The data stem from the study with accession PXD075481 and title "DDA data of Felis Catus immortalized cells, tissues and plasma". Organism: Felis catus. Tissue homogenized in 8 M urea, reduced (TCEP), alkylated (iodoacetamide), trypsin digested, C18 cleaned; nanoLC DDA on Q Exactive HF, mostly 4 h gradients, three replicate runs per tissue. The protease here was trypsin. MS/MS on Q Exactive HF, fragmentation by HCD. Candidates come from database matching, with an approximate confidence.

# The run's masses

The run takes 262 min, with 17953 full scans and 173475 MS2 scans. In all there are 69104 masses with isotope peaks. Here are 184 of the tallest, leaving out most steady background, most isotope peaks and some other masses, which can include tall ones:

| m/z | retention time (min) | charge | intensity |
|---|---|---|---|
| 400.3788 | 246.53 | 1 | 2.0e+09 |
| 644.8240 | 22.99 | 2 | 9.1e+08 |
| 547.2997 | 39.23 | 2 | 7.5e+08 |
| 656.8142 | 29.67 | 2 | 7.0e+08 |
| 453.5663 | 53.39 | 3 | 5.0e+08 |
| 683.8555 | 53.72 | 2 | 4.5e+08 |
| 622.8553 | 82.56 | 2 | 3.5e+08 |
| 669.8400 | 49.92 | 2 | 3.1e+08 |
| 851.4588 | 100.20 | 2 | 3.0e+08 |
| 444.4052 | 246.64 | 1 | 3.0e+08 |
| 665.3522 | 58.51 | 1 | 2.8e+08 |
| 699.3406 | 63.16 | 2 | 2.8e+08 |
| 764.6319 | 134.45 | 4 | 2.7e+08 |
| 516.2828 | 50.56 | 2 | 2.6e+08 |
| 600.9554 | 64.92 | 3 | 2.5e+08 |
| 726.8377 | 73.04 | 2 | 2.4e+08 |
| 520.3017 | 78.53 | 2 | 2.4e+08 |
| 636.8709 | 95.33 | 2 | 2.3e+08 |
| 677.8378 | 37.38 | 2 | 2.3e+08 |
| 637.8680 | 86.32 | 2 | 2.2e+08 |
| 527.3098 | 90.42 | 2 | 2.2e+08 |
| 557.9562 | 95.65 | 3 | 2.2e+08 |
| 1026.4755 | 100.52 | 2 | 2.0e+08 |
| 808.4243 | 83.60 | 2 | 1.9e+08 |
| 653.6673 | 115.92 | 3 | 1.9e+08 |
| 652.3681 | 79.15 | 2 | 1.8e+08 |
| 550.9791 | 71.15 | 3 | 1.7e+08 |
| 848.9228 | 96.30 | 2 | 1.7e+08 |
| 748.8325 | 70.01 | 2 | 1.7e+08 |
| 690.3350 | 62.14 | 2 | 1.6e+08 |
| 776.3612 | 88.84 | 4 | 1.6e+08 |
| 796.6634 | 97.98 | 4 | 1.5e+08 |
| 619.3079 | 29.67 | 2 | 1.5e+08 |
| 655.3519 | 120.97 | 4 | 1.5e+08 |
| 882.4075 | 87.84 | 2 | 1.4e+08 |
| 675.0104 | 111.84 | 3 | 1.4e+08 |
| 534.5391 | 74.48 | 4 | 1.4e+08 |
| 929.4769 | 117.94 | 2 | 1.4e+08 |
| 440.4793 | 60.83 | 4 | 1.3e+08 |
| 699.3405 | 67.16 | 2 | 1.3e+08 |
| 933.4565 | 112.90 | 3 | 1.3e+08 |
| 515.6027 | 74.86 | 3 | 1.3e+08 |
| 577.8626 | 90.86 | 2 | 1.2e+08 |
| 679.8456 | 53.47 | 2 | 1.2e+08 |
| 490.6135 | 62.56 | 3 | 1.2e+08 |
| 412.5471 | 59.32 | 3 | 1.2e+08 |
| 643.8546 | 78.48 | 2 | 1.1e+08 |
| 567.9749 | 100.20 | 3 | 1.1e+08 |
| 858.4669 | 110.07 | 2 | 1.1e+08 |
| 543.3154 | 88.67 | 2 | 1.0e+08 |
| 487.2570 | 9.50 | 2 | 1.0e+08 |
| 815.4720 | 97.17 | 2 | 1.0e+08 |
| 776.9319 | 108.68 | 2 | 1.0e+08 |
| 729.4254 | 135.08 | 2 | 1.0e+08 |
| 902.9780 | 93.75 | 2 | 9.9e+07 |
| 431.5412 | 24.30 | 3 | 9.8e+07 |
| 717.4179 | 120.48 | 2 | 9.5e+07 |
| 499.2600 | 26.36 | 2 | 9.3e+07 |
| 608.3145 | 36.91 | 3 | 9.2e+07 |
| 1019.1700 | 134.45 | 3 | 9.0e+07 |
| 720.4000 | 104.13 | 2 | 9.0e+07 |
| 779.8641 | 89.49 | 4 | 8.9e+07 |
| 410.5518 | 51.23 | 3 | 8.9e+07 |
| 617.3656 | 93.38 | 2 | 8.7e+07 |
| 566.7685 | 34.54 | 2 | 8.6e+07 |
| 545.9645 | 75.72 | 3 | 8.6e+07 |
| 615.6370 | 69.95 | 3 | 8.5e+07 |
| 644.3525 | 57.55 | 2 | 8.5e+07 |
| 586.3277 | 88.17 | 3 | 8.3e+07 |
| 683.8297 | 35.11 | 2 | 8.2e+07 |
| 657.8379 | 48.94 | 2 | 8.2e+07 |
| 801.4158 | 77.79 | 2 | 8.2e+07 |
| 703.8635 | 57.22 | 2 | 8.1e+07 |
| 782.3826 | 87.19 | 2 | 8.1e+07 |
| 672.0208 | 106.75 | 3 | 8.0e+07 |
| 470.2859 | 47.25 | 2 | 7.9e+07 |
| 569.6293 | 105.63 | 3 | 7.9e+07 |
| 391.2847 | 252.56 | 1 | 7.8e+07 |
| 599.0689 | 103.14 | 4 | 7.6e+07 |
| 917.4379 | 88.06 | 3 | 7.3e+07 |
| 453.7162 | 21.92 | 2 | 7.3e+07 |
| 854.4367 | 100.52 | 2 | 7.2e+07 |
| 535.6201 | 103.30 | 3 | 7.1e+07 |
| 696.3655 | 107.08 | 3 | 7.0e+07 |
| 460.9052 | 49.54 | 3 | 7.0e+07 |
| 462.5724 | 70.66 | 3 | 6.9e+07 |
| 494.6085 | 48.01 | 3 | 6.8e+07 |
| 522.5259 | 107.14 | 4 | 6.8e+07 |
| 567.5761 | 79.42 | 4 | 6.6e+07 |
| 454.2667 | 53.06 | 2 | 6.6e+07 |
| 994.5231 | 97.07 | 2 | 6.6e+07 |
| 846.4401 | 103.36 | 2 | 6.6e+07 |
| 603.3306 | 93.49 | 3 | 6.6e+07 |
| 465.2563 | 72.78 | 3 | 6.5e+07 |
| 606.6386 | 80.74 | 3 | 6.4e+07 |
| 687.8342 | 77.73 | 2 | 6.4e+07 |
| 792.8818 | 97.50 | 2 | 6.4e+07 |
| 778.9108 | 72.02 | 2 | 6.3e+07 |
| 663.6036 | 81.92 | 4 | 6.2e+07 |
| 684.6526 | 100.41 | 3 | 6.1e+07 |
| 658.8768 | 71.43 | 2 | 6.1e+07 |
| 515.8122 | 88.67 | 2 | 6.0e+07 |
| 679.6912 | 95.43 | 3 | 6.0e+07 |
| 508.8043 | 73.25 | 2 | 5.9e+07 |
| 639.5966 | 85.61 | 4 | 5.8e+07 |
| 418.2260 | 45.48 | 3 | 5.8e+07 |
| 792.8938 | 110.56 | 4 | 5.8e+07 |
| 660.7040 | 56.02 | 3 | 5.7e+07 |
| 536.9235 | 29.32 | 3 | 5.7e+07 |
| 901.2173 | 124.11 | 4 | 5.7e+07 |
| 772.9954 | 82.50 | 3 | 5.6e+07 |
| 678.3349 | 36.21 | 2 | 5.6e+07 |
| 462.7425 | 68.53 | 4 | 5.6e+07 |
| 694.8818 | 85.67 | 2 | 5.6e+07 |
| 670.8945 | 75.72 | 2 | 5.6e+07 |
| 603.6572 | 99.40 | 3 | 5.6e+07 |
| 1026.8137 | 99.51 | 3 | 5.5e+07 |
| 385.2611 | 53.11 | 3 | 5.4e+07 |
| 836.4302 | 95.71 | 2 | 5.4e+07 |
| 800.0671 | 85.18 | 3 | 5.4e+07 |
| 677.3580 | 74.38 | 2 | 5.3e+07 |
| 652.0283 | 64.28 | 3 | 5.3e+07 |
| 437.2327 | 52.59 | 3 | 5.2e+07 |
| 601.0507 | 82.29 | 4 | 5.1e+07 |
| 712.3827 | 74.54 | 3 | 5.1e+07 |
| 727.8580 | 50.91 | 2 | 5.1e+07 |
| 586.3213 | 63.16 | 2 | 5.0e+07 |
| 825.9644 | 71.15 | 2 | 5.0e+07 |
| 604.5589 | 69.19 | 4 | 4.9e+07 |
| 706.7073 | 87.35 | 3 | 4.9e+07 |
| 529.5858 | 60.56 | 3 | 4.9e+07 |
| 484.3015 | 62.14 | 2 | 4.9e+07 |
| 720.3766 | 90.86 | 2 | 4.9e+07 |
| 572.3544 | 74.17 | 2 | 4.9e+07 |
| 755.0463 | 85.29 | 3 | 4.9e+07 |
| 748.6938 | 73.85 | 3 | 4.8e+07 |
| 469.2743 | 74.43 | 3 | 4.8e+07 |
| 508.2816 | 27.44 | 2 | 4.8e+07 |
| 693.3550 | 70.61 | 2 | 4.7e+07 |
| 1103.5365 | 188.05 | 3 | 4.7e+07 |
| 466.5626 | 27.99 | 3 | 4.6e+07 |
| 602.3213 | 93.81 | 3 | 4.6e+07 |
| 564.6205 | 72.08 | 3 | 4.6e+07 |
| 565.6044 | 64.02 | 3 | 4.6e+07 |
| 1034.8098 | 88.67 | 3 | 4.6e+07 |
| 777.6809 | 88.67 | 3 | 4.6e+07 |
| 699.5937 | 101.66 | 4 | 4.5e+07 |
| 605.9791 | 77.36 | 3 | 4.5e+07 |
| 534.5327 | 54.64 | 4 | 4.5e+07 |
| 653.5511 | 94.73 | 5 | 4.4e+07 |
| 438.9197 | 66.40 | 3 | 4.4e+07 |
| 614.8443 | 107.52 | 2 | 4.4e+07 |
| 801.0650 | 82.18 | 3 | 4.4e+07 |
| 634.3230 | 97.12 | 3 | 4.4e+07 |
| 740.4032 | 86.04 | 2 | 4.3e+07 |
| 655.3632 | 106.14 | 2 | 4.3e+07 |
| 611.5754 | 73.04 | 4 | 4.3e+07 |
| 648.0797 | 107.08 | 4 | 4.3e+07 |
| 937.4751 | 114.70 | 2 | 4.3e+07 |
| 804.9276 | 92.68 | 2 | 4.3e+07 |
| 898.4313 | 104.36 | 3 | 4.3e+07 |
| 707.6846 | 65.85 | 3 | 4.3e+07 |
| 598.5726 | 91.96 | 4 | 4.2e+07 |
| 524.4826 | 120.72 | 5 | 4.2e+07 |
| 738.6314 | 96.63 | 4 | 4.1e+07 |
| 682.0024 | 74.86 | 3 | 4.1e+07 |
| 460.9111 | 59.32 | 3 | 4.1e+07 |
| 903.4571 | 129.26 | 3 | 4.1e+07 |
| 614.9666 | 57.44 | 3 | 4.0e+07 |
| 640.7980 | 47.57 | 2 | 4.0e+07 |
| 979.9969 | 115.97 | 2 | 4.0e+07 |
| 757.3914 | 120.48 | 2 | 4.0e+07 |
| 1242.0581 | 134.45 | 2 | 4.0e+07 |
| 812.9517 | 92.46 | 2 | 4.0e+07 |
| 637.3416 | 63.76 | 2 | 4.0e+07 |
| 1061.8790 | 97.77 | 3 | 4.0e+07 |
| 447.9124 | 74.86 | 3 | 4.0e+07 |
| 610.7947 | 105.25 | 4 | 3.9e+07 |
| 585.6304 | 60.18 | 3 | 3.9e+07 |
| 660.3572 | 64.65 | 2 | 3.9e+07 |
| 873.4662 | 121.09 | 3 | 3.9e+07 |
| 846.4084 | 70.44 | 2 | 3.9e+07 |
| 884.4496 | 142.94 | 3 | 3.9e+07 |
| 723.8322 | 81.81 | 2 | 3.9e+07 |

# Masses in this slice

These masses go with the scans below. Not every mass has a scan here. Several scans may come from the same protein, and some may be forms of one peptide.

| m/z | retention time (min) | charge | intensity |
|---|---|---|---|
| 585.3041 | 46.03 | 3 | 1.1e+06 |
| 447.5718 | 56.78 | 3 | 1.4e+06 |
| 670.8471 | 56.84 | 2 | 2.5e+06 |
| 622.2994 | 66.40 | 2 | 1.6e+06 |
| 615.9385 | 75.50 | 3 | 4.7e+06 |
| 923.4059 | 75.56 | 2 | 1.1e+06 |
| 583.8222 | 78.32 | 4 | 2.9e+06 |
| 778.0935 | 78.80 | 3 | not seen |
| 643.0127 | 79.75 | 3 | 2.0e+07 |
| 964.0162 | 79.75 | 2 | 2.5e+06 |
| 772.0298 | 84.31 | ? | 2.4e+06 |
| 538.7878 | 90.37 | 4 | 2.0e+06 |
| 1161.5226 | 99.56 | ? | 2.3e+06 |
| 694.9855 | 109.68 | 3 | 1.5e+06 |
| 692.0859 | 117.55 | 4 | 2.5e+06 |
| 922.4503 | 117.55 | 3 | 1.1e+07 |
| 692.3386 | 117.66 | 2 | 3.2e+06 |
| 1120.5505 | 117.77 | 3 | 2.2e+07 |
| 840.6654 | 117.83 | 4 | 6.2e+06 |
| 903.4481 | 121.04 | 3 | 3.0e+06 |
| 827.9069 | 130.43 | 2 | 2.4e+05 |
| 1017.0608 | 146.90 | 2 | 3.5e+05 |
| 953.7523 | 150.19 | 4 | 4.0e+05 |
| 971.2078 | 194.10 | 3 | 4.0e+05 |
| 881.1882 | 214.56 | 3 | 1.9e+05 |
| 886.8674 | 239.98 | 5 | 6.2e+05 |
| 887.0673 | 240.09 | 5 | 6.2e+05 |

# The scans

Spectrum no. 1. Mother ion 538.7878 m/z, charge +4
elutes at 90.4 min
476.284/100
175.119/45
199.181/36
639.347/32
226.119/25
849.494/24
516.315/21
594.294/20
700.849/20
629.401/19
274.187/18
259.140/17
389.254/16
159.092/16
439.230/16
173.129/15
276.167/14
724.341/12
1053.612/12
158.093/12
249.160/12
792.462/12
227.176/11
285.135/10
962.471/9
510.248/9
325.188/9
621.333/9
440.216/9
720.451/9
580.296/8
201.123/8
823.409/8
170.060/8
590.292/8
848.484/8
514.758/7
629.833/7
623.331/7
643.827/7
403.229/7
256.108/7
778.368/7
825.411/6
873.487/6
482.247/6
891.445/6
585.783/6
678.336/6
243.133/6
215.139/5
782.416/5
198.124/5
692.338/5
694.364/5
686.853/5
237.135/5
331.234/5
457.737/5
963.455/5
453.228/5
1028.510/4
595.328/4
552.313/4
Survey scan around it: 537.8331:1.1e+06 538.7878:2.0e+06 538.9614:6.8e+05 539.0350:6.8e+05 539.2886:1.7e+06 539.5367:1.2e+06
Sequences that fit:
1. WSVHIAMHPQVNIYSLTR 99%
From: Fascin (FSCN1, A0ABI7WIB7)
What each peak is: 158.093 is y1-NH3+, 159.092 is imm(W), 173.129 is internal SL-CO, 175.119 is y1+, 198.124 is internal PQ-CO, 201.123 is internal SL, 215.139 is internal LT, 226.119 is internal PQ, 237.135 is internal VH, 256.108 is b2-H2O+, 259.140 is y2-NH3+, 276.167 is y2+, 325.188 is internal PQV, 389.254 is y3+, 439.230 is internal PQVN, 453.228 is internal HIAM, 476.284 is y4+, 510.248 is b4+, 552.313 is internal PQVNI, 585.783 is b10-NH3++, 594.294 is b10++, 621.333 is y5-H2O+, 623.331 is b5+, 639.347 is y5+, 643.827 is b11++, 692.338 is b12-NH3++, 694.364 is b6+, 700.849 is b12++, 825.411 is b7+, 962.471 is b8+

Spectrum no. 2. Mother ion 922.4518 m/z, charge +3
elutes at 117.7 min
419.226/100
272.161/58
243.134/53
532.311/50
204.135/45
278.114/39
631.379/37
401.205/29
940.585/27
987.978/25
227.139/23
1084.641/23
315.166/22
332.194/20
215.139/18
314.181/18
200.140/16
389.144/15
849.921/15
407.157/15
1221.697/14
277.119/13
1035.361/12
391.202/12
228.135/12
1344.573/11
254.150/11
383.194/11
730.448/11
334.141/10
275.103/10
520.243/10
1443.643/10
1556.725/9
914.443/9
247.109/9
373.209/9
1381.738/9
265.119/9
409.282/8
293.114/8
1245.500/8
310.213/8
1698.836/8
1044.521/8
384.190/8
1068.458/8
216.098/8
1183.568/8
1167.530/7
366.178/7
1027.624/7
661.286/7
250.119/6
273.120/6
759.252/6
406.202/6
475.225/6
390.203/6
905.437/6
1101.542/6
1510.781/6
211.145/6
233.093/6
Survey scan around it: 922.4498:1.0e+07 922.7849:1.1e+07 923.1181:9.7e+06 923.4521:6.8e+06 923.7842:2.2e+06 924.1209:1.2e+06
Sequences that fit:
1. SALEYNIFEGMEC[Carbamidomethyl]HGSPLVVISQGK 99%
From: Amidohydrolase-related domain-containing protein (CRMP1, A0ABI7Y6J8)
What each peak is: 200.140 is internal NI-CO, 204.135 is y2+, 211.145 is internal PL, 215.139 is internal LE-CO, 216.098 is internal SQ, 228.135 is internal NI, 243.134 is internal LE, 250.119 is internal YN-CO, 254.150 is b3-H2O+, 265.119 is internal EY-CO, 272.161 is b3+, 273.120 is internal SQG, 275.103 is internal EY-H2O, 277.119 is internal FE, 278.114 is internal YN, 293.114 is internal EY, 310.213 is internal PLV, 314.181 is y3-H2O+, 315.166 is y3-NH3+, 332.194 is y3+, 334.141 is internal FEG, 373.209 is a4+, 383.194 is b4-H2O+, 389.144 is internal EYN-H2O, 390.203 is internal IFE, 391.202 is internal YNI, 401.205 is b4+, 406.202 is internal LEY, 407.157 is internal EYN, 409.282 is internal PLVV, 419.226 is y4+, 520.243 is internal LEYN, 532.311 is y5+, 631.379 is y6+, 661.286 is b6-NH3+, 730.448 is y7+, 849.921 is y16++, 905.437 is y17-H2O++, 914.443 is y17++, 940.585 is y9+, 987.978 is y18++, 1027.624 is y10+, 1044.521 is y19++, 1084.641 is y11+, 1101.542 is y20++, 1221.697 is y12+, 1381.738 is y13+, 1510.781 is y14+, 1698.836 is y16+

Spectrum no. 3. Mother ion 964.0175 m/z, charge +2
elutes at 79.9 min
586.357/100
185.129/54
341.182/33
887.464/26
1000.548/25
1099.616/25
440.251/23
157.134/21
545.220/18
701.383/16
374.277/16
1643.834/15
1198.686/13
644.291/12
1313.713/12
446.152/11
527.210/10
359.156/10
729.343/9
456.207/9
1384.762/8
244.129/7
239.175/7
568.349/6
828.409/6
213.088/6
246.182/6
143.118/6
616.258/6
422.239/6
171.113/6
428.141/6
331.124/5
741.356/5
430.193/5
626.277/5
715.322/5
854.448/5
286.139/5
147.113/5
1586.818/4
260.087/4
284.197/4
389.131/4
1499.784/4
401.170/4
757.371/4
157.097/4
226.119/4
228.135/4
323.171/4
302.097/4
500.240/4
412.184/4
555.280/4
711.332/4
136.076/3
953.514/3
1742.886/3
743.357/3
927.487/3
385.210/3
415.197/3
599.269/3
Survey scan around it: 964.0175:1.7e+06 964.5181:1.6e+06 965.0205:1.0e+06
Sequences that fit:
1. IAVGSDADVVIWDPDKVK 99%
From: Amidohydrolase-related domain-containing protein (CRMP1, A0ABI7Y6J8)
What each peak is: 143.118 is internal AV-CO, 147.113 is y1+, 157.097 is internal VG, 157.134 is a2+, 171.113 is internal AV, 185.129 is b2+, 213.088 is internal DP, 228.135 is internal AVG, 244.129 is internal DK, 246.182 is y2+, 260.087 is internal GSD, 284.197 is b3+, 286.139 is internal ADV, 302.097 is internal DAD, 331.124 is internal GSDA, 341.182 is internal PDK, 359.156 is internal VGSD, 374.277 is y3+, 385.210 is internal ADVV, 389.131 is internal SDAD, 401.170 is internal DADV, 415.197 is internal IWD, 440.251 is internal PDKV, 456.207 is internal DPDK, 568.349 is y5-H2O+, 586.357 is y5+, 701.383 is y6+, 711.332 is b8-H2O+, 729.343 is b8+, 828.409 is b9+, 887.464 is y7+, 927.487 is b10+, 1000.548 is y8+, 1099.616 is y9+, 1198.686 is y10+, 1313.713 is y11+, 1384.762 is y12+, 1499.784 is y13+, 1586.818 is y14+, 1643.834 is y15+, 1742.886 is y16+

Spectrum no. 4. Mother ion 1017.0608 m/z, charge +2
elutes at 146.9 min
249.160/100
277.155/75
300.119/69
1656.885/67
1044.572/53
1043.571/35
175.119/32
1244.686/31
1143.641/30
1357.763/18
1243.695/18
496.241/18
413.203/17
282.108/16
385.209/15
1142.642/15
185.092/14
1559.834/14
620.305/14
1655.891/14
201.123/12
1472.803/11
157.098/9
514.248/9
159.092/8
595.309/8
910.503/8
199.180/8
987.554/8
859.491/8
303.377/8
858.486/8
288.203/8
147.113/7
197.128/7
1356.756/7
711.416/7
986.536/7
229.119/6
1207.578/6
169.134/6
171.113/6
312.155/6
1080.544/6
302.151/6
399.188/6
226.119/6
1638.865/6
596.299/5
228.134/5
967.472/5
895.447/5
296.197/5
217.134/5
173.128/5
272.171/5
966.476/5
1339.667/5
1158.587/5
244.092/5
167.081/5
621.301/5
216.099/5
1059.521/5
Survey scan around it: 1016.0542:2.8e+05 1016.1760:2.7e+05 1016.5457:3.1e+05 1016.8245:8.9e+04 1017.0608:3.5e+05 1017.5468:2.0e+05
Sequences that fit: no confident match

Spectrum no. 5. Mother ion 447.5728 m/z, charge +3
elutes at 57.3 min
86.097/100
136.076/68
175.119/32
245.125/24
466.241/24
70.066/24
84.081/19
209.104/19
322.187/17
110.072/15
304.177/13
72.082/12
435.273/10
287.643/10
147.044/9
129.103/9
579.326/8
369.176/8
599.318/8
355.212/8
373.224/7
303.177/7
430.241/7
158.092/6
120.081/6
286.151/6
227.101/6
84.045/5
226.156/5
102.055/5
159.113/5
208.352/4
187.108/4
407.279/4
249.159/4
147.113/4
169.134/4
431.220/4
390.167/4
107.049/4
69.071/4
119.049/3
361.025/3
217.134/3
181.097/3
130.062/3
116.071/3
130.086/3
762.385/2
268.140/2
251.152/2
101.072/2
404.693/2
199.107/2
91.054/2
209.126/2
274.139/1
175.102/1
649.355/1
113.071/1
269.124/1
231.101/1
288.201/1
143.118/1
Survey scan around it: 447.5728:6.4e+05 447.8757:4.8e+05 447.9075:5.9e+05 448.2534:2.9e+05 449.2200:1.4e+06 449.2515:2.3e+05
Sequences that fit:
1. KPFPEYLYQR 99%
From: Amidohydrolase-related domain-containing protein (CRMP1, A0ABI7Y6J8)
What each peak is: 70.066 is imm(P), 84.045 is imm(E-H2O), 84.081 is imm(K-NH3), 86.097 is imm(L/I), 101.072 is imm(Q), 102.055 is imm(E), 120.081 is imm(F), 136.076 is imm(Y), 158.092 is y1-NH3+, 175.119 is y1+, 199.107 is internal PE-CO, 209.126 is b2-NH3+, 226.156 is b2+, 227.101 is internal PE, 286.151 is y2-NH3+, 303.177 is y2+, 355.212 is b3-H2O+, 373.224 is b3+, 390.167 is internal PEY, 466.241 is y3+, 579.326 is y4+, 599.318 is b5+, 762.385 is b6+

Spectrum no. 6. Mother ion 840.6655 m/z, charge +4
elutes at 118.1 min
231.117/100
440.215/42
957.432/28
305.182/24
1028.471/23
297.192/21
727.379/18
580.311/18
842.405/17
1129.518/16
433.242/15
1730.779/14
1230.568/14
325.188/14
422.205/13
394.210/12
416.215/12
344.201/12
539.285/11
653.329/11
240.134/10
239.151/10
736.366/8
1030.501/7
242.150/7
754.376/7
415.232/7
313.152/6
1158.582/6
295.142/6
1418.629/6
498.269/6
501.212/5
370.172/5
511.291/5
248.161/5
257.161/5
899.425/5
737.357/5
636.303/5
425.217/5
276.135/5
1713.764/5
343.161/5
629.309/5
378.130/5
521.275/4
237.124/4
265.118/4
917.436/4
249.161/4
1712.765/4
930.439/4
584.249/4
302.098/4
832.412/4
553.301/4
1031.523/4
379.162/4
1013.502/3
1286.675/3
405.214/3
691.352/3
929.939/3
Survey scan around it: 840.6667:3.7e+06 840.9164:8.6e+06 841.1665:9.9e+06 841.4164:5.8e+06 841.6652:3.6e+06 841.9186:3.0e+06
Sequences that fit:
1. MVIPGGIDVNTYLQKPSQGMTTADDFFQGTK 99%
From: Amidohydrolase-related domain-containing protein (CRMP1, A0ABI7Y6J8)
What each peak is: 231.117 is b2+, 237.124 is internal TY-CO, 242.150 is internal LQ, 248.161 is y2+, 257.161 is internal QK, 265.118 is internal TY, 276.135 is internal FQ, 295.142 is internal PSQ-H2O, 302.098 is internal ADD, 305.182 is y3+, 313.152 is internal PSQ, 325.188 is internal IPGG, 343.161 is internal GGID, 344.201 is b3+, 370.172 is internal PSQG, 378.130 is internal DDF, 379.162 is internal NTY, 405.214 is internal YLQ, 415.232 is y4-H2O+, 416.215 is y4-NH3+, 433.242 is y4+, 440.215 is internal PGGID, 501.212 is internal PSQGM, 539.285 is internal PGGIDV, 580.311 is y5+, 727.379 is y6+, 842.405 is y7+, 929.939 is y17++, 930.439 is y17++ isotope, 957.432 is y8+, 1028.471 is y9+, 1129.518 is y10+, 1230.568 is y11+, 1418.629 is y13+, 1712.765 is y16-H2O+, 1713.764 is y16-H2O+ isotope, 1730.779 is y16+

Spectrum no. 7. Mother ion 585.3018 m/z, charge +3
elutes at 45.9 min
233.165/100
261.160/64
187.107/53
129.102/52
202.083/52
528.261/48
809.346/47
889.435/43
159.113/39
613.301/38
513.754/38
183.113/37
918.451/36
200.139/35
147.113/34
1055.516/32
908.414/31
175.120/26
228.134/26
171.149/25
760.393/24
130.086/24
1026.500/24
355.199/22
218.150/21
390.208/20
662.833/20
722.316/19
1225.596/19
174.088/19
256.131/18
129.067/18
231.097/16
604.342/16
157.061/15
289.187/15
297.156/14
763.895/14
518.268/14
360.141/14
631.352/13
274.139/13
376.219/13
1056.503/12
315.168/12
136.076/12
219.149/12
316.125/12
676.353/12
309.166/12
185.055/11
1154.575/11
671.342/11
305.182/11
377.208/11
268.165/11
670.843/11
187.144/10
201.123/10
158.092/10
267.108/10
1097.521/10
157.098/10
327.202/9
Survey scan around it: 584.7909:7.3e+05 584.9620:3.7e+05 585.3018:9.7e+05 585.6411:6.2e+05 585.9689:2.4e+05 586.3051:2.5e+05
Sequences that fit:
1. AGVSVSVVHGNLSEEAAK 99%
From: coproporphyrinogen oxidase (CPOX, A0ABI7XGG9)
What each peak is: 129.067 is b2+, 129.102 is y1-H2O+, 130.086 is y1-NH3+, 147.113 is y1+, 200.139 is a3+, 201.123 is y2-NH3+, 218.150 is y2+, 228.134 is b3+, 274.139 is y5++, 289.187 is y3+, 297.156 is b4-H2O+, 315.168 is b4+, 528.261 is y10++, 670.843 is y13++, 671.342 is y13++ isotope, 763.895 is y15++, 918.451 is y9+, 1055.516 is y10+, 1154.575 is y11+

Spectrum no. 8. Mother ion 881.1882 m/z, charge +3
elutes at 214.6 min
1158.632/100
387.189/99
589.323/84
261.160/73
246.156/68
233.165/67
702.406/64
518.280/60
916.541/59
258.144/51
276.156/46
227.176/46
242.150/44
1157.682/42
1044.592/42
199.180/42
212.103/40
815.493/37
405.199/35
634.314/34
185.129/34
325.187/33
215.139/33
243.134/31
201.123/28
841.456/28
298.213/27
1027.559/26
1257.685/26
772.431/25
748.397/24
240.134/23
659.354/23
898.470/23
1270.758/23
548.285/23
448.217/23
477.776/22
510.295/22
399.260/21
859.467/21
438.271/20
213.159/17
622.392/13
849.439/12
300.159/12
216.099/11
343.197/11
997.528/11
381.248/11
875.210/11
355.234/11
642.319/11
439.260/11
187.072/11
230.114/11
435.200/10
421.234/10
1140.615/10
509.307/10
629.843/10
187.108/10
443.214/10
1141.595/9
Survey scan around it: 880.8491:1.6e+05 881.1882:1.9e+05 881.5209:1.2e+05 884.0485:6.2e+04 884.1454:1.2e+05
Sequences that fit:
1. FLVGNQLSLADVILLQTILALEEK isolated at M+1 99%
From: glutathione transferase (GSTA4, A0ABI7YEF1)
What each peak is: 185.129 is internal LA, 187.072 is internal AD, 199.180 is internal IL-CO, 201.123 is internal LS, 212.103 is internal QT-H2O, 213.159 is internal LV, 215.139 is internal TI, 227.176 is internal IL, 230.114 is internal QT, 233.165 is a2+, 242.150 is internal QL, 243.134 is internal LE, 258.144 is y2-H2O+, 261.160 is b2+, 276.156 is y2+, 298.213 is internal ILA, 300.159 is internal LAD, 343.197 is y6-NH3++, 355.234 is internal LLQ, 387.189 is y3-H2O+, 399.260 is internal TILA, 405.199 is y3+, 443.214 is internal ALEE, 518.280 is y4+, 589.323 is y5+, 642.319 is b6-NH3+, 659.354 is b6+, 702.406 is y6+, 772.431 is b7+, 815.493 is y7+, 841.456 is b8-H2O+, 859.467 is b8+, 916.541 is y8+, 1027.559 is y9-NH3+, 1044.592 is y9+, 1140.615 is b11-H2O+, 1141.595 is b11-NH3+, 1157.682 is y10+, 1158.632 is b11+, 1257.685 is b12+, 1270.758 is y11+

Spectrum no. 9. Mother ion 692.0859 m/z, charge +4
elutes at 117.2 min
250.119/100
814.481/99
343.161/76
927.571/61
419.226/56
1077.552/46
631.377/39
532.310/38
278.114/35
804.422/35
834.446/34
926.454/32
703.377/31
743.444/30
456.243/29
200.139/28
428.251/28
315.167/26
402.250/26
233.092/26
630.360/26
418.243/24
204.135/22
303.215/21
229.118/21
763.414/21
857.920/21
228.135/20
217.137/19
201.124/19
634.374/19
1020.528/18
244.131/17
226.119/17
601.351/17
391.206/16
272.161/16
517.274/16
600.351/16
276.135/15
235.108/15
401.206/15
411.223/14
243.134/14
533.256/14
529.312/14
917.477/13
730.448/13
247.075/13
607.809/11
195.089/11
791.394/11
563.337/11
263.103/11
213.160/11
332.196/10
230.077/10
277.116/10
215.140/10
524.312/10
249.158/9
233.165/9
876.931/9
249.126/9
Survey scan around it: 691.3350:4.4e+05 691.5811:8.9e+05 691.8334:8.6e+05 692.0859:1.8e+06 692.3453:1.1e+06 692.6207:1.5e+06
Same neutral mass as scan 2, in a different charge state and at about the same time. Recurring here: that scan's b3+, b4+, y2+, y3+, y4+, y5+, y6+ and y7+.
Sequences that fit:
1. SALEYNIFEGMEC[Carbamidomethyl]HGSPLVVISQGK 90%
From: Amidohydrolase-related domain-containing protein (CRMP1, A0ABI7Y6J8)
What each peak is: 204.135 is y2+, 272.161 is b3+, 315.167 is y3-NH3+, 332.196 is y3+, 401.206 is b4+, 419.226 is y4+, 532.310 is y5+, 631.377 is y6+, 730.448 is y7+, 791.394 is b7+

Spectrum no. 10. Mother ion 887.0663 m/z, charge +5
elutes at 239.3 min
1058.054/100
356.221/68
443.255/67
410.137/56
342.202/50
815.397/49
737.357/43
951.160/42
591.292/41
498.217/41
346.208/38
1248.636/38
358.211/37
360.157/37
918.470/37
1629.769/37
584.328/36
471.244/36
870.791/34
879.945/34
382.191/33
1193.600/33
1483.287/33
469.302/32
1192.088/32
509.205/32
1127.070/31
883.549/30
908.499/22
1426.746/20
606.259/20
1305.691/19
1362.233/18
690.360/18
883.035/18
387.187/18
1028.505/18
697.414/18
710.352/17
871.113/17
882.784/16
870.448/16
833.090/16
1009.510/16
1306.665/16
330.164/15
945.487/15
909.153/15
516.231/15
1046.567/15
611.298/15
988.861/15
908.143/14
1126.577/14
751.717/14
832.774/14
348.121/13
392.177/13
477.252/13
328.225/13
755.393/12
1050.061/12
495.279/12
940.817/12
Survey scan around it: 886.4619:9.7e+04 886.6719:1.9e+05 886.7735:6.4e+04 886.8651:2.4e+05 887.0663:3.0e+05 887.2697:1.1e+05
Sequences that fit:
1. TLIDMYVEGTLDLLELIIMHPFLKPDDQQKEVVNMAQK isolated at M+3 99%
From: glutathione transferase (GSTA4, A0ABI7YEF1)
What each peak is: 328.225 is b3+, 330.164 is internal TLD, 342.202 is internal LID, 346.208 is y3+, 358.211 is internal PFL, 360.157 is internal IDM, 382.191 is internal IMH, 387.187 is internal VEGT, 410.137 is internal DMY, 443.255 is b4+, 469.302 is internal LLEL, 471.244 is internal DLLE, 477.252 is y4+, 509.205 is internal DMYV, 591.292 is y5+, 690.360 is y6+, 737.357 is b6+, 815.397 is y14++, 832.774 is y21+++, 870.448 is y22+++, 870.791 is y22+++ isotope, 908.143 is y23+++, 918.470 is y8+, 951.160 is y24+++, 988.861 is y25+++, 1009.510 is y17++, 1046.567 is y9+, 1058.054 is y18++, 1126.577 is y19++, 1127.070 is y19++ isotope, 1192.088 is y20++, 1248.636 is y21++, 1629.769 is y14+

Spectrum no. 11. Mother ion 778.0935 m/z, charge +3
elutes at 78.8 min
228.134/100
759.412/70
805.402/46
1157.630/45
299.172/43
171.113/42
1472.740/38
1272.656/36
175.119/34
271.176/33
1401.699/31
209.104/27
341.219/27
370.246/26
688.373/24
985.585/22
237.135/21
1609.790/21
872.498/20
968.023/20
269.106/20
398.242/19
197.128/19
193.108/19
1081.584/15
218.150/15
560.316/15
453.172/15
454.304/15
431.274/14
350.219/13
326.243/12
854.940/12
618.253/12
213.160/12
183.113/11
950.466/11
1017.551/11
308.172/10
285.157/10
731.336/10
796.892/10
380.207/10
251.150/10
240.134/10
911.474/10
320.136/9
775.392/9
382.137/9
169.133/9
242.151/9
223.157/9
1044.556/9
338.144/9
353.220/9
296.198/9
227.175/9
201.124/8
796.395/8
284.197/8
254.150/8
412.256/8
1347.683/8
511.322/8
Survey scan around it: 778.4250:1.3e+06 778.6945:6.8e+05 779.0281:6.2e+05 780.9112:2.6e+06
Sequences that fit:
1. GLGAVILVHAEN[Deamidated]GDLIAQEQKR 99%
From: Amidohydrolase-related domain-containing protein (CRMP1, A0ABI7Y6J8)
What each peak is: 171.113 is b2+, 175.119 is y1+, 209.104 is internal HA, 213.160 is internal VI, 227.175 is internal IL, 228.134 is b3+, 237.135 is internal VH, 242.151 is internal LGA, 271.176 is a4+, 284.197 is internal AVI, 299.172 is b4+, 308.172 is internal VHA, 320.136 is internal HAE-H2O, 326.243 is internal VIL, 338.144 is internal HAE, 341.219 is internal LGAV, 350.219 is internal LVH, 370.246 is a5+, 380.207 is y6++, 398.242 is b5+, 431.274 is y3+, 453.172 is internal HAEN[Deamidated], 511.322 is b6+, 560.316 is y4+, 688.373 is y5+, 759.412 is y6+, 796.395 is y14-H2O++, 796.892 is y14-NH3++, 805.402 is y14++, 854.940 is y15++, 872.498 is y7+, 911.474 is y16++, 968.023 is y17++, 985.585 is y8+, 1017.551 is y18++, 1044.556 is y19-NH3++, 1081.584 is y20++, 1157.630 is y10+, 1272.656 is y11+, 1347.683 is b14+, 1401.699 is y12+, 1472.740 is y13+, 1609.790 is y14+

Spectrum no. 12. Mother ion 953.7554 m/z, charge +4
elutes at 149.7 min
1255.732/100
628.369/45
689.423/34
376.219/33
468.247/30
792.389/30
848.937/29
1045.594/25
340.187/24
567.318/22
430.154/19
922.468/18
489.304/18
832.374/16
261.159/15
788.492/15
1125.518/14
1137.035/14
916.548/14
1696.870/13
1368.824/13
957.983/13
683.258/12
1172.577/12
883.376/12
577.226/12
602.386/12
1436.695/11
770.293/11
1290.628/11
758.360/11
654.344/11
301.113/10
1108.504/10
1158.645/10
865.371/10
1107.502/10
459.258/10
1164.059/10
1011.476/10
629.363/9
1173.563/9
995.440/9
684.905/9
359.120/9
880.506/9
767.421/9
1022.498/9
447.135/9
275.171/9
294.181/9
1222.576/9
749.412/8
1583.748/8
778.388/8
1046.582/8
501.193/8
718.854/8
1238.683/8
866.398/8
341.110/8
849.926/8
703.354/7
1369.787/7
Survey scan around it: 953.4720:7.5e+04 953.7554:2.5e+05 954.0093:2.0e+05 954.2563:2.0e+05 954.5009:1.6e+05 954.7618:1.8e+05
Sequences that fit:
1. DSEDVHSLKNPTLFIFAENDAVIPLEQVSLLTQK isolated at M+1 98%
From: Carboxymethylenebutenolidase homolog (CMBL, A0ABI7ZC23)
What each peak is: 261.159 is internal LF, 275.171 is y2+, 301.113 is internal NDA, 340.187 is internal PLE, 341.110 is internal END-H2O, 359.120 is internal END, 376.219 is y3+, 430.154 is internal AEND, 447.135 is b4+, 459.258 is internal PTLF, 468.247 is internal PLEQ, 489.304 is y4+, 567.318 is internal PLEQV, 602.386 is y5+, 628.369 is y11++, 654.344 is internal PLEQVS, 683.258 is b6+, 684.905 is y12++, 689.423 is y6+, 718.854 is b13++, 758.360 is b20+++, 770.293 is b7+, 788.492 is y7+, 792.389 is b14++, 848.937 is b15++, 865.371 is b8-H2O+, 883.376 is b8+, 916.548 is y8+, 922.468 is b16++, 957.983 is b17++, 1011.476 is b9+, 1022.498 is b18++, 1045.594 is y9+, 1107.502 is b10-H2O+, 1108.504 is b10-NH3+, 1125.518 is b10+, 1137.035 is b20++, 1164.059 is b21-NH3++, 1172.577 is b21++, 1222.576 is b11+, 1238.683 is y11-NH3+, 1255.732 is y11+, 1368.824 is y12+, 1436.695 is b13+, 1583.748 is b14+, 1696.870 is b15+

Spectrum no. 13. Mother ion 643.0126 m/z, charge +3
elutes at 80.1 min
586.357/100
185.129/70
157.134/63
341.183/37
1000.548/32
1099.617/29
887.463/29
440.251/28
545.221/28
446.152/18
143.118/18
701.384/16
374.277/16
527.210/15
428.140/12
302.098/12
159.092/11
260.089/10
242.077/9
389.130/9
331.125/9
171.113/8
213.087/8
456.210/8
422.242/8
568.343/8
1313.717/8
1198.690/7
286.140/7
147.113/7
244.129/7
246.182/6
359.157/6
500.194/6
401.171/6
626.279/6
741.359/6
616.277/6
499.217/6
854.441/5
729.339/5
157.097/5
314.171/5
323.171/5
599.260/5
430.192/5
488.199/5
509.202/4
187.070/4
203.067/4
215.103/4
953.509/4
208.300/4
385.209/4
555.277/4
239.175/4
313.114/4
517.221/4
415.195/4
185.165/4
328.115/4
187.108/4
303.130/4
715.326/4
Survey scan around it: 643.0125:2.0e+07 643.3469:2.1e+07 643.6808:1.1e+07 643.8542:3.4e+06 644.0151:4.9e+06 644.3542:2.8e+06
Same neutral mass as scan 3, in a different charge state and at about the same time. The peaks in common include that scan's y3+, y5+, y6+, y7+, y8+, y9+, y10+ and y11+.
Sequences that fit:
1. IAVGSDADVVIWDPDKVK 99%
From: Amidohydrolase-related domain-containing protein (CRMP1, A0ABI7Y6J8)
What each peak is: 143.118 is internal AV-CO, 147.113 is y1+, 157.097 is internal VG, 157.134 is a2+, 159.092 is imm(W), 171.113 is internal AV, 185.129 is b2+, 187.070 is internal DA, 187.108 is internal DV-CO, 203.067 is internal SD, 213.087 is internal DP, 215.103 is internal DV, 242.077 is internal GSD-H2O, 244.129 is internal DK, 246.182 is y2+, 260.089 is internal GSD, 286.140 is internal ADV, 302.098 is internal DAD, 314.171 is internal DVV, 328.115 is internal DPD, 331.125 is internal GSDA, 341.183 is internal PDK, 359.157 is internal VGSD, 374.277 is y3+, 385.209 is internal ADVV, 389.130 is internal SDAD, 415.195 is internal IWD, 440.251 is internal PDKV, 456.210 is internal DPDK, 568.343 is y5-H2O+, 586.357 is y5+, 701.384 is y6+, 729.339 is b8+, 887.463 is y7+, 1000.548 is y8+, 1099.617 is y9+, 1198.690 is y10+, 1313.717 is y11+

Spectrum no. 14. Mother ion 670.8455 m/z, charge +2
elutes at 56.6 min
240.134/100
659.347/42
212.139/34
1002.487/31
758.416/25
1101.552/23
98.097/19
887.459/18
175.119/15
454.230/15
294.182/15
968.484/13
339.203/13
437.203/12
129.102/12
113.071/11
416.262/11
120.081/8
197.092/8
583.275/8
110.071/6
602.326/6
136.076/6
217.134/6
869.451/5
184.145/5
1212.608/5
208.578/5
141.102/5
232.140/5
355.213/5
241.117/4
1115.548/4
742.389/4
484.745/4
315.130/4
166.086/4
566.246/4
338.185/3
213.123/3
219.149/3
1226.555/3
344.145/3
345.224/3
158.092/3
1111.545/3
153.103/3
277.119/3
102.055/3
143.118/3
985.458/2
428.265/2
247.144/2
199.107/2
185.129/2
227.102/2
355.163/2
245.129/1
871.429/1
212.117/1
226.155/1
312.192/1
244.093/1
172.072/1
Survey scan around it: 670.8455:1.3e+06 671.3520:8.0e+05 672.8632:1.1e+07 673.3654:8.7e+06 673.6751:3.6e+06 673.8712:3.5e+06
Sequences that fit:
1. KPFPEYLYQR 90%
From: Amidohydrolase-related domain-containing protein (CRMP1, A0ABI7Y6J8)
What each peak is: 102.055 is imm(E), 120.081 is imm(F), 136.076 is imm(Y), 158.092 is y1-NH3+, 175.119 is y1+, 226.155 is b2+, 345.224 is a3+, 355.213 is b3-H2O+, 484.745 is y7++, 742.389 is y5+, 871.429 is y6+, 968.484 is y7+, 1115.548 is y8+, 1212.608 is y9+

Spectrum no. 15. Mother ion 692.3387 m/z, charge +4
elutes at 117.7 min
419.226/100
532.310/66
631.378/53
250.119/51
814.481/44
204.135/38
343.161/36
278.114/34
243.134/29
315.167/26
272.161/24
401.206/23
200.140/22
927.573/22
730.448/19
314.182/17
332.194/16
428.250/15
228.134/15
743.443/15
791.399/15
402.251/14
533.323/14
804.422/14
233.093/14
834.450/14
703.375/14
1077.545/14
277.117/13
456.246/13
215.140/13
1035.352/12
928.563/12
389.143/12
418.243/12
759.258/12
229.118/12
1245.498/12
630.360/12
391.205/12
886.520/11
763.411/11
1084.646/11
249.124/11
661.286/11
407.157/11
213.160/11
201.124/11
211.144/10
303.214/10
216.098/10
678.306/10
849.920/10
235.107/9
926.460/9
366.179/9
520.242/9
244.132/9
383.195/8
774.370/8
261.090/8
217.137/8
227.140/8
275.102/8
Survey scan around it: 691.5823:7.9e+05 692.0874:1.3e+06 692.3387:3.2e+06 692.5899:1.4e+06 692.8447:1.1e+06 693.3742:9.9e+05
Sequences that fit:
1. SALEYNIFEGMEC[Carbamidomethyl]HGSPLVVISQGK isolated at M+1 98%
From: Amidohydrolase-related domain-containing protein (CRMP1, A0ABI7Y6J8)
What each peak is: 204.135 is y2+, 272.161 is b3+, 314.182 is y3-H2O+, 315.167 is y3-NH3+, 332.194 is y3+, 383.195 is b4-H2O+, 401.206 is b4+, 407.157 is internal EYN, 419.226 is y4+, 428.250 is internal VISQ, 520.242 is internal LEYN, 532.310 is y5+, 631.378 is y6+, 661.286 is b6-NH3+, 678.306 is b6+, 730.448 is y7+, 774.370 is b7-NH3+, 791.399 is b7+, 849.920 is y16++, 1084.646 is y11+

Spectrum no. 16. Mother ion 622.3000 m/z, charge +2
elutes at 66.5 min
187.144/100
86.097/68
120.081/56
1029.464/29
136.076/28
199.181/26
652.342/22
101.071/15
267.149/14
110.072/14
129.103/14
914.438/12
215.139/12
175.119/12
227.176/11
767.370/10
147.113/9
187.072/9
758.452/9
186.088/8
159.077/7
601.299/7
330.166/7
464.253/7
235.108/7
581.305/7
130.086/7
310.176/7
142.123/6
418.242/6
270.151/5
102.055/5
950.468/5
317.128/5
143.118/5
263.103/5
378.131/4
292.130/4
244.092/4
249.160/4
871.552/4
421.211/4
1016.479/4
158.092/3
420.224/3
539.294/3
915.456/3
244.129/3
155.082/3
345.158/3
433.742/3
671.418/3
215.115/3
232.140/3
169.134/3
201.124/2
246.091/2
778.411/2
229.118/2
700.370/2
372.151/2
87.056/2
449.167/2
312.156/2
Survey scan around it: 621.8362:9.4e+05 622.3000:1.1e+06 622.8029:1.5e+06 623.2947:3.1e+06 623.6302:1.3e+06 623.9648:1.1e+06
Sequences that fit:
1. TIDFDAYSVGR 99%
From: Amidohydrolase-related domain-containing protein (CRMP1, A0ABI7Y6J8)
What each peak is: 86.097 is imm(L/I), 120.081 is imm(F), 136.076 is imm(Y), 158.092 is y1-NH3+, 175.119 is y1+, 187.144 is a2+, 201.124 is internal ID-CO, 215.115 is y2-NH3+, 215.139 is b2+, 229.118 is internal ID, 232.140 is y2+, 235.108 is internal AY, 244.129 is internal SVG, 263.103 is internal DF, 312.156 is b3-H2O+, 330.166 is b3+, 378.131 is internal DFD, 418.242 is y4+, 421.211 is internal AYSV, 449.167 is internal DFDA, 581.305 is y5+, 652.342 is y6+, 767.370 is y7+, 914.438 is y8+, 1029.464 is y9+
Likely interfering peptide: DAGQISGLNVLR [z=2] - 187.072 is b2+, 244.092 is b3+, 372.151 is b4+, 671.418 is y6+, 758.452 is y7+

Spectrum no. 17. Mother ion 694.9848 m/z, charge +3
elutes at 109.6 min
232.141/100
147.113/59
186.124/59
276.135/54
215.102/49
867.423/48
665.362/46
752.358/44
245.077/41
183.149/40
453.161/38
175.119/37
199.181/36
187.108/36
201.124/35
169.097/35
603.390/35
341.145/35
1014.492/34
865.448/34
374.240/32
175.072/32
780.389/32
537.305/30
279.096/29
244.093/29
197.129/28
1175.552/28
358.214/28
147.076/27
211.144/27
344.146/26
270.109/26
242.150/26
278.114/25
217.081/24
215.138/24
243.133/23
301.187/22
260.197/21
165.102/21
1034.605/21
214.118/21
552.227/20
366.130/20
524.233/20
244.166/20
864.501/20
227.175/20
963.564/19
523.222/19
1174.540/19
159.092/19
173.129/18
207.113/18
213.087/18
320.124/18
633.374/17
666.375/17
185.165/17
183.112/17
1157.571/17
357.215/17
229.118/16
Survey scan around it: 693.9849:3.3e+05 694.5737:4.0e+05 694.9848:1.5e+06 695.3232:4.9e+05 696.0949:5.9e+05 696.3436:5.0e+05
Sequences that fit:
1. SSYDVFQLEFSDGAYNIK 99%
From: Fascin (FSCN1, A0ABI7WIB7)
What each peak is: 147.076 is a2+, 147.113 is y1+, 175.072 is b2+, 244.093 is internal DGA, 260.197 is y2+, 320.124 is b3-H2O+, 357.215 is y3-NH3+, 366.130 is internal SYD, 374.240 is y3+, 453.161 is b4+, 524.233 is a5+, 537.305 is y4+, 552.227 is b5+, 665.362 is y6+, 780.389 is y7+, 867.423 is y8+, 1014.492 is y9+

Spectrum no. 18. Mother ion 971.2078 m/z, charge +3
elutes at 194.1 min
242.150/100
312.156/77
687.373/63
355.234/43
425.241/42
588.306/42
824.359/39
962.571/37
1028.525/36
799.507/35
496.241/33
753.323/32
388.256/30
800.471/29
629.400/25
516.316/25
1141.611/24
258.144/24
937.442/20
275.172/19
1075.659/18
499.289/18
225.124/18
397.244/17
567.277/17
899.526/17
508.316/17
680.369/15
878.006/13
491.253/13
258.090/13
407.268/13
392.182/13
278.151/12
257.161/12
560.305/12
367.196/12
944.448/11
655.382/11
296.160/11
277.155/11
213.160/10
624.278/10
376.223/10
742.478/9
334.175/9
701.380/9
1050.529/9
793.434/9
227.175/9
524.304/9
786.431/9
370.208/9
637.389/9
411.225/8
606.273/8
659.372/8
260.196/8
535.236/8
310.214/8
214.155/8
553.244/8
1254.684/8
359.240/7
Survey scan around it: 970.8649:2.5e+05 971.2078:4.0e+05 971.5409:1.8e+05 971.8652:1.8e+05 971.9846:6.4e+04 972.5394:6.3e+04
Sequences that fit:
1. KVSLAAVETKEQISAQELLEGGLQIQK isolated at M+1 45%
2. KVSLAAVETKEQISAQ[Deamidated]ELLEGGLQIQK 5%
3. KVSLAAVETKEQ[Deamidated]ISAQELLEGGLQIQK 5%
Either deamidation, or the instrument picked a heavier isotope.
From: BRCT domain-containing protein (TP53BP1, A0ABI7Z8F8), if the peptide is right
What each peak is for the leading candidate: 257.161 is y2-H2O+, 258.144 is y2-NH3+, 275.172 is y2+, 388.256 is y3+, 499.289 is y4-NH3+, 516.316 is y4+, 629.400 is y5+, 899.526 is b9+, 1141.611 is b22++

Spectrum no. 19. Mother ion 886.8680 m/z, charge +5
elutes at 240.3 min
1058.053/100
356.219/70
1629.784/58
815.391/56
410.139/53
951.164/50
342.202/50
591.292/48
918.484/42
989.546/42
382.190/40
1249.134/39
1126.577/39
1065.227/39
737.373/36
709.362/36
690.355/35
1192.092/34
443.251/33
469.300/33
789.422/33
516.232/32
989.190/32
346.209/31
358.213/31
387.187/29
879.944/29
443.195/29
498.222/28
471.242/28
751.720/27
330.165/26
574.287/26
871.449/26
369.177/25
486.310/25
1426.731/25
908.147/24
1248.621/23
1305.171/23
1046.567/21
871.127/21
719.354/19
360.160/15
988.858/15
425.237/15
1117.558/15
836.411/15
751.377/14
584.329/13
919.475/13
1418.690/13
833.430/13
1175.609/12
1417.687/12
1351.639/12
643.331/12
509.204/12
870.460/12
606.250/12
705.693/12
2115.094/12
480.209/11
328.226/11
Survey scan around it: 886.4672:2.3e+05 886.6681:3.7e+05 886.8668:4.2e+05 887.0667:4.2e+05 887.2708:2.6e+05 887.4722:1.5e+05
Sequences that fit:
1. TLIDMYVEGTLDLLELIIMHPFLKPDDQQKEVVNMAQK isolated at M+2 99%
From: glutathione transferase (GSTA4, A0ABI7YEF1)
What each peak is: 328.226 is b3+, 330.165 is internal TLD, 342.202 is internal LID, 346.209 is y3+, 356.219 is internal LLE, 358.213 is internal IIM, 360.160 is internal IDM, 382.190 is internal IMH, 387.187 is internal VEGT, 410.139 is internal DMY, 425.237 is b4-H2O+, 443.251 is b4+, 469.300 is internal LLEL, 471.242 is internal DLLE, 509.204 is internal DMYV, 574.287 is b5+, 591.292 is y5+, 643.331 is y11-NH3++, 690.355 is y6+, 705.693 is y18+++, 709.362 is y12++, 719.354 is b6-H2O+, 751.377 is y19+++, 789.422 is y7+, 815.391 is y14++, 836.411 is b7+, 870.460 is y22+++, 908.147 is y23+++, 918.484 is y8+, 951.164 is y24+++, 988.858 is y25+++, 989.190 is y25+++ isotope, 1046.567 is y9+, 1058.053 is y18++, 1117.558 is y19-H2O++, 1126.577 is y19++, 1192.092 is y20++, 1248.621 is y21++, 1249.134 is y21++ isotope, 1305.171 is y22++, 1351.639 is b12+, 1417.687 is y12+, 1418.690 is y12+ isotope, 1629.784 is y14+, 2115.094 is y18+

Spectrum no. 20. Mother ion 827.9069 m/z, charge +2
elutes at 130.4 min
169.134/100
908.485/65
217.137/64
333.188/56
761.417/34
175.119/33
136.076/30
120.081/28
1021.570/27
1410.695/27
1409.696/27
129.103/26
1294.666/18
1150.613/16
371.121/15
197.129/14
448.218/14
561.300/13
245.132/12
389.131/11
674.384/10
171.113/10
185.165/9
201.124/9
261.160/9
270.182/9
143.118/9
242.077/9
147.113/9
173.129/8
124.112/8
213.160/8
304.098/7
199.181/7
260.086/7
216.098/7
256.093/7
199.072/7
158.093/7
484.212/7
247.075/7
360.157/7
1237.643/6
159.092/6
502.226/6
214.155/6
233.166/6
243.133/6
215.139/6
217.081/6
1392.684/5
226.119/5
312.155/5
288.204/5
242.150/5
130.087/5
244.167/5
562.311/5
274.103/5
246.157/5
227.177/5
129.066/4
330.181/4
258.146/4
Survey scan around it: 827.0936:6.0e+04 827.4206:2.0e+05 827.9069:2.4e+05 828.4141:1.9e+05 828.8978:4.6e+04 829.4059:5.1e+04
Sequences that fit: unassigned
Several fragments fit a peptide of similar m/z: LMDGSEIFSLLDSAR [z=2] - 175.119 is y1+, 245.132 is b2+, 246.157 is y2+, 333.188 is y3+, 360.157 is b3+, 448.218 is y4+, 561.300 is y5+, 674.384 is y6+, 761.417 is y7+, 908.485 is y8+, 1021.570 is y9+, 1150.613 is y10+, 1237.643 is y11+, 1294.666 is y12+, 1409.696 is y13+

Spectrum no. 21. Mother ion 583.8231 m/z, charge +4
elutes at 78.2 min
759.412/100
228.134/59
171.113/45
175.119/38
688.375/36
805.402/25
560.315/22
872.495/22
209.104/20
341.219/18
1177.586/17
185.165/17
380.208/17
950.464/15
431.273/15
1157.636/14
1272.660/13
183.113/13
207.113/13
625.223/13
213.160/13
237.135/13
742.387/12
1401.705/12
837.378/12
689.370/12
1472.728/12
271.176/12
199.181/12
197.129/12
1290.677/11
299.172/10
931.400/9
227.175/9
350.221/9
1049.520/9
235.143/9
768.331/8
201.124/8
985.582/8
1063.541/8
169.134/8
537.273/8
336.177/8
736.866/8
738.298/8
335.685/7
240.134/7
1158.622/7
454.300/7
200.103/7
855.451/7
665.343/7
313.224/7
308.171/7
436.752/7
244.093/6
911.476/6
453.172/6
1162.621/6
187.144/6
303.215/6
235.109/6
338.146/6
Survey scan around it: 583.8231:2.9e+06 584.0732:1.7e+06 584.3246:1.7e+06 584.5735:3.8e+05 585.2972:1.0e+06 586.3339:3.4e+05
Same neutral mass as scan 11, in a different charge state. Shared peaks include that scan's y7+, y8+, y10+, y11+, y12+, y13+, y14++ and y16++.
Sequences that fit:
1. GLGAVILVHAEN[Deamidated]GDLIAQEQKR 95%
From: Amidohydrolase-related domain-containing protein (CRMP1, A0ABI7Y6J8)
What each peak is: 171.113 is b2+, 175.119 is y1+, 185.165 is internal VI-CO, 199.181 is internal IL-CO, 200.103 is internal AQ, 209.104 is internal HA, 213.160 is internal VI, 227.175 is internal IL, 228.134 is b3+, 237.135 is internal VH, 271.176 is a4+, 299.172 is b4+, 303.215 is y2+, 308.171 is internal VHA, 335.685 is y5-H2O++, 336.177 is y5-NH3++, 338.146 is internal HAE, 341.219 is internal LGAV, 350.221 is internal LVH, 380.208 is y6++, 431.273 is y3+, 436.752 is y7++, 453.172 is internal HAEN[Deamidated], 537.273 is y14+++, 560.315 is y4+, 665.343 is b14-H2O++, 688.375 is y5+, 736.866 is y13++, 742.387 is y6-NH3+, 759.412 is y6+, 805.402 is y14++, 872.495 is y7+, 911.476 is y16++, 985.582 is y8+, 1157.636 is y10+, 1158.622 is b12-NH3+, 1272.660 is y11+, 1401.705 is y12+, 1472.728 is y13+

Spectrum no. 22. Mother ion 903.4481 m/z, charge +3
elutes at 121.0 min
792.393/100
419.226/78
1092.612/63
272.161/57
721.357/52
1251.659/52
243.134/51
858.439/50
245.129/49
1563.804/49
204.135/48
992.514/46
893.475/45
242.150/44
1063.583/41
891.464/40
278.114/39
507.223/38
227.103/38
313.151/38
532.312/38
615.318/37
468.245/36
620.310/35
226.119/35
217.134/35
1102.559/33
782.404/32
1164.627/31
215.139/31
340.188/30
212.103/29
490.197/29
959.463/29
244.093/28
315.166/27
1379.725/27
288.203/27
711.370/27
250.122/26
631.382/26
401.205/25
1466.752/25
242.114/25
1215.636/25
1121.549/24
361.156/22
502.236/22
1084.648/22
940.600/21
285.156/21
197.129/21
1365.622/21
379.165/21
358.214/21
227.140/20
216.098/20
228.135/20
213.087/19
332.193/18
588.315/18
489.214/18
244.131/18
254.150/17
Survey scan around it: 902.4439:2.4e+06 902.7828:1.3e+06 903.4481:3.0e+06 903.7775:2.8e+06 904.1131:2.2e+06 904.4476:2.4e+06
Relative to scan 9, this peptide measures about 56.99 Da lighter. Recurring here: scan 9's b3+, b4+, y2+, y3+, y4+, y5+ and y6+.
Sequences that fit:
1. SALEYNIFEGMECHGSPLVVISQGK 90%
From: Amidohydrolase-related domain-containing protein (CRMP1, A0ABI7Y6J8)
What each peak is: 204.135 is y2+, 254.150 is b3-H2O+, 272.161 is b3+, 315.166 is y3-NH3+, 332.193 is y3+, 401.205 is b4+, 419.226 is y4+, 532.312 is y5+, 631.382 is y6+, 940.600 is y9+, 959.463 is y18++, 1084.648 is y11+

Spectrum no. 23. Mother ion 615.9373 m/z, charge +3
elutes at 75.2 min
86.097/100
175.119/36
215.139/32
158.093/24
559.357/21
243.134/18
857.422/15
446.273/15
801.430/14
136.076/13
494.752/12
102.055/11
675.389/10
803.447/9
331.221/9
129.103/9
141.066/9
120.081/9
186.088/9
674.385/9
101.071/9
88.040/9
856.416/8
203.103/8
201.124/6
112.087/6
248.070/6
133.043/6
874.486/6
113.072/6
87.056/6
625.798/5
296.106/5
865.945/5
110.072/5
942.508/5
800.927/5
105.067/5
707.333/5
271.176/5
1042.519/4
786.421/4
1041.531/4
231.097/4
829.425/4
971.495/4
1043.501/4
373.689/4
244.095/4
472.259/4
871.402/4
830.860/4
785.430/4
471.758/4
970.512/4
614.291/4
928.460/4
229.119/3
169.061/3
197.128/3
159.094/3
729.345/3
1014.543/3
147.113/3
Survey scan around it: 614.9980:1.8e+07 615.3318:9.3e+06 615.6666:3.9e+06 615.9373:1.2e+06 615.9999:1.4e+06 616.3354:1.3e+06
Sequences that fit:
1. NASC[Carbamidomethyl]YFDIEWNDRR 99%
From: Fascin (FSCN1, A0ABI7WIB7)
What each peak is: 86.097 is imm(L/I), 87.056 is a1+, 88.040 is imm(D), 102.055 is imm(E), 112.087 is imm(R-NH3), 120.081 is imm(F), 133.043 is imm(C(cam)), 136.076 is imm(Y), 158.093 is a2+, 159.094 is imm(W), 169.061 is b2-NH3+, 175.119 is y1+, 186.088 is b2+, 201.124 is internal DI-CO, 229.119 is internal DI, 248.070 is internal SC[Carbamidomethyl], 331.221 is y2+, 373.689 is y5++, 494.752 is y7++, 625.798 is y9++, 707.333 is y10++, 729.345 is y5-NH3+, 830.860 is y12++
Likely interfering peptide: LEVERDNLAQDLGTLR [z=3] - 243.134 is b2+, 446.273 is y4+, 559.357 is y5+, 674.385 is y6+, 856.416 is b7+

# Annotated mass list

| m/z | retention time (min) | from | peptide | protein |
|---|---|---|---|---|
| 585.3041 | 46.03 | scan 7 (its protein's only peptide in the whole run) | AGVSVSVVHGNLSEEAAK | CPOX (rests on one peptide) |
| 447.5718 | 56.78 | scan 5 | KPFPEYLYQR | CRMP1 |
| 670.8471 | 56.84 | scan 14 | KPFPEYLYQR | CRMP1 |
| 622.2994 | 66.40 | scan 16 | TIDFDAYSVGR | CRMP1 |
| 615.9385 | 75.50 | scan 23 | NASC[Carbamidomethyl]YFDIEWNDRR | FSCN1 |
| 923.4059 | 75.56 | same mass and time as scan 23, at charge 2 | NASC[Carbamidomethyl]YFDIEWNDRR | FSCN1 |
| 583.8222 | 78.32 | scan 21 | GLGAVILVHAEN[Deamidated]GDLIAQEQKR | CRMP1 |
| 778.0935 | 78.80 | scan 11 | GLGAVILVHAEN[Deamidated]GDLIAQEQKR | CRMP1 |
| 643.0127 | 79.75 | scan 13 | IAVGSDADVVIWDPDKVK | CRMP1 |
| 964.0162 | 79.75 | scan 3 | IAVGSDADVVIWDPDKVK | CRMP1 |
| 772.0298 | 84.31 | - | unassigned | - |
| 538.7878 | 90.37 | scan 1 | WSVHIAMHPQVNIYSLTR | FSCN1 |
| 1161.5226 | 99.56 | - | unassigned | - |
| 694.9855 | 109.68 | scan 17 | SSYDVFQLEFSDGAYNIK | FSCN1 |
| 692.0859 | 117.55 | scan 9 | SALEYNIFEGMEC[Carbamidomethyl]HGSPLVVISQGK | CRMP1 |
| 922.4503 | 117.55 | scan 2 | SALEYNIFEGMEC[Carbamidomethyl]HGSPLVVISQGK | CRMP1 |
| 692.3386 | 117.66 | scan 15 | SALEYNIFEGMEC[Carbamidomethyl]HGSPLVVISQGK isolated at M+1 | CRMP1 |
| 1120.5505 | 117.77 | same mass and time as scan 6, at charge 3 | MVIPGGIDVNTYLQKPSQGMTTADDFFQGTK | CRMP1 |
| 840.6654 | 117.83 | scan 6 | MVIPGGIDVNTYLQKPSQGMTTADDFFQGTK | CRMP1 |
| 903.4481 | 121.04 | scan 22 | SALEYNIFEGMECHGSPLVVISQGK | CRMP1 |
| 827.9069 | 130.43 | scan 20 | unassigned | - |
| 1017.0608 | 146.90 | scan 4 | unassigned | - |
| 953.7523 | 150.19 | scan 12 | DSEDVHSLKNPTLFIFAENDAVIPLEQVSLLTQK isolated at M+1 | CMBL |
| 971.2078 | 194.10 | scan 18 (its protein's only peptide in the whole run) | KVSLAAVETKEQISAQELLEGGLQIQK isolated at M+1 (only a guess) | TP53BP1, if the peptide is right (rests on one peptide) |
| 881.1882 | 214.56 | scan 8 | FLVGNQLSLADVILLQTILALEEK isolated at M+1 | GSTA4 |
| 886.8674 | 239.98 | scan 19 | TLIDMYVEGTLDLLELIIMHPFLKPDDQQKEVVNMAQK isolated at M+2 | GSTA4 |
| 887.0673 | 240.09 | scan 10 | TLIDMYVEGTLDLLELIIMHPFLKPDDQQKEVVNMAQK isolated at M+3 | GSTA4 |

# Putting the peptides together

- Scans 1, 17 and 23: 3 peptides of Fascin (FSCN1, A0ABI7WIB7). These scans cover residues 132-149, 331-344 and 409-426 of its 496 residues.
- Scans 2, 3, 5, 6, 9, 11, 13, 14, 15, 16, 21 and 22: 6 peptides of Amidohydrolase-related domain-containing protein (CRMP1, A0ABI7Y6J8). These scans cover residues 47-57, 178-208, 304-325, 515-532, 541-565 and 586-595 of its 686 residues.
- Scans 8, 10 and 19: 2 peptides of glutathione transferase (GSTA4, A0ABI7YEF1). These scans cover residues 90-127 and 147-170 of its 222 residues.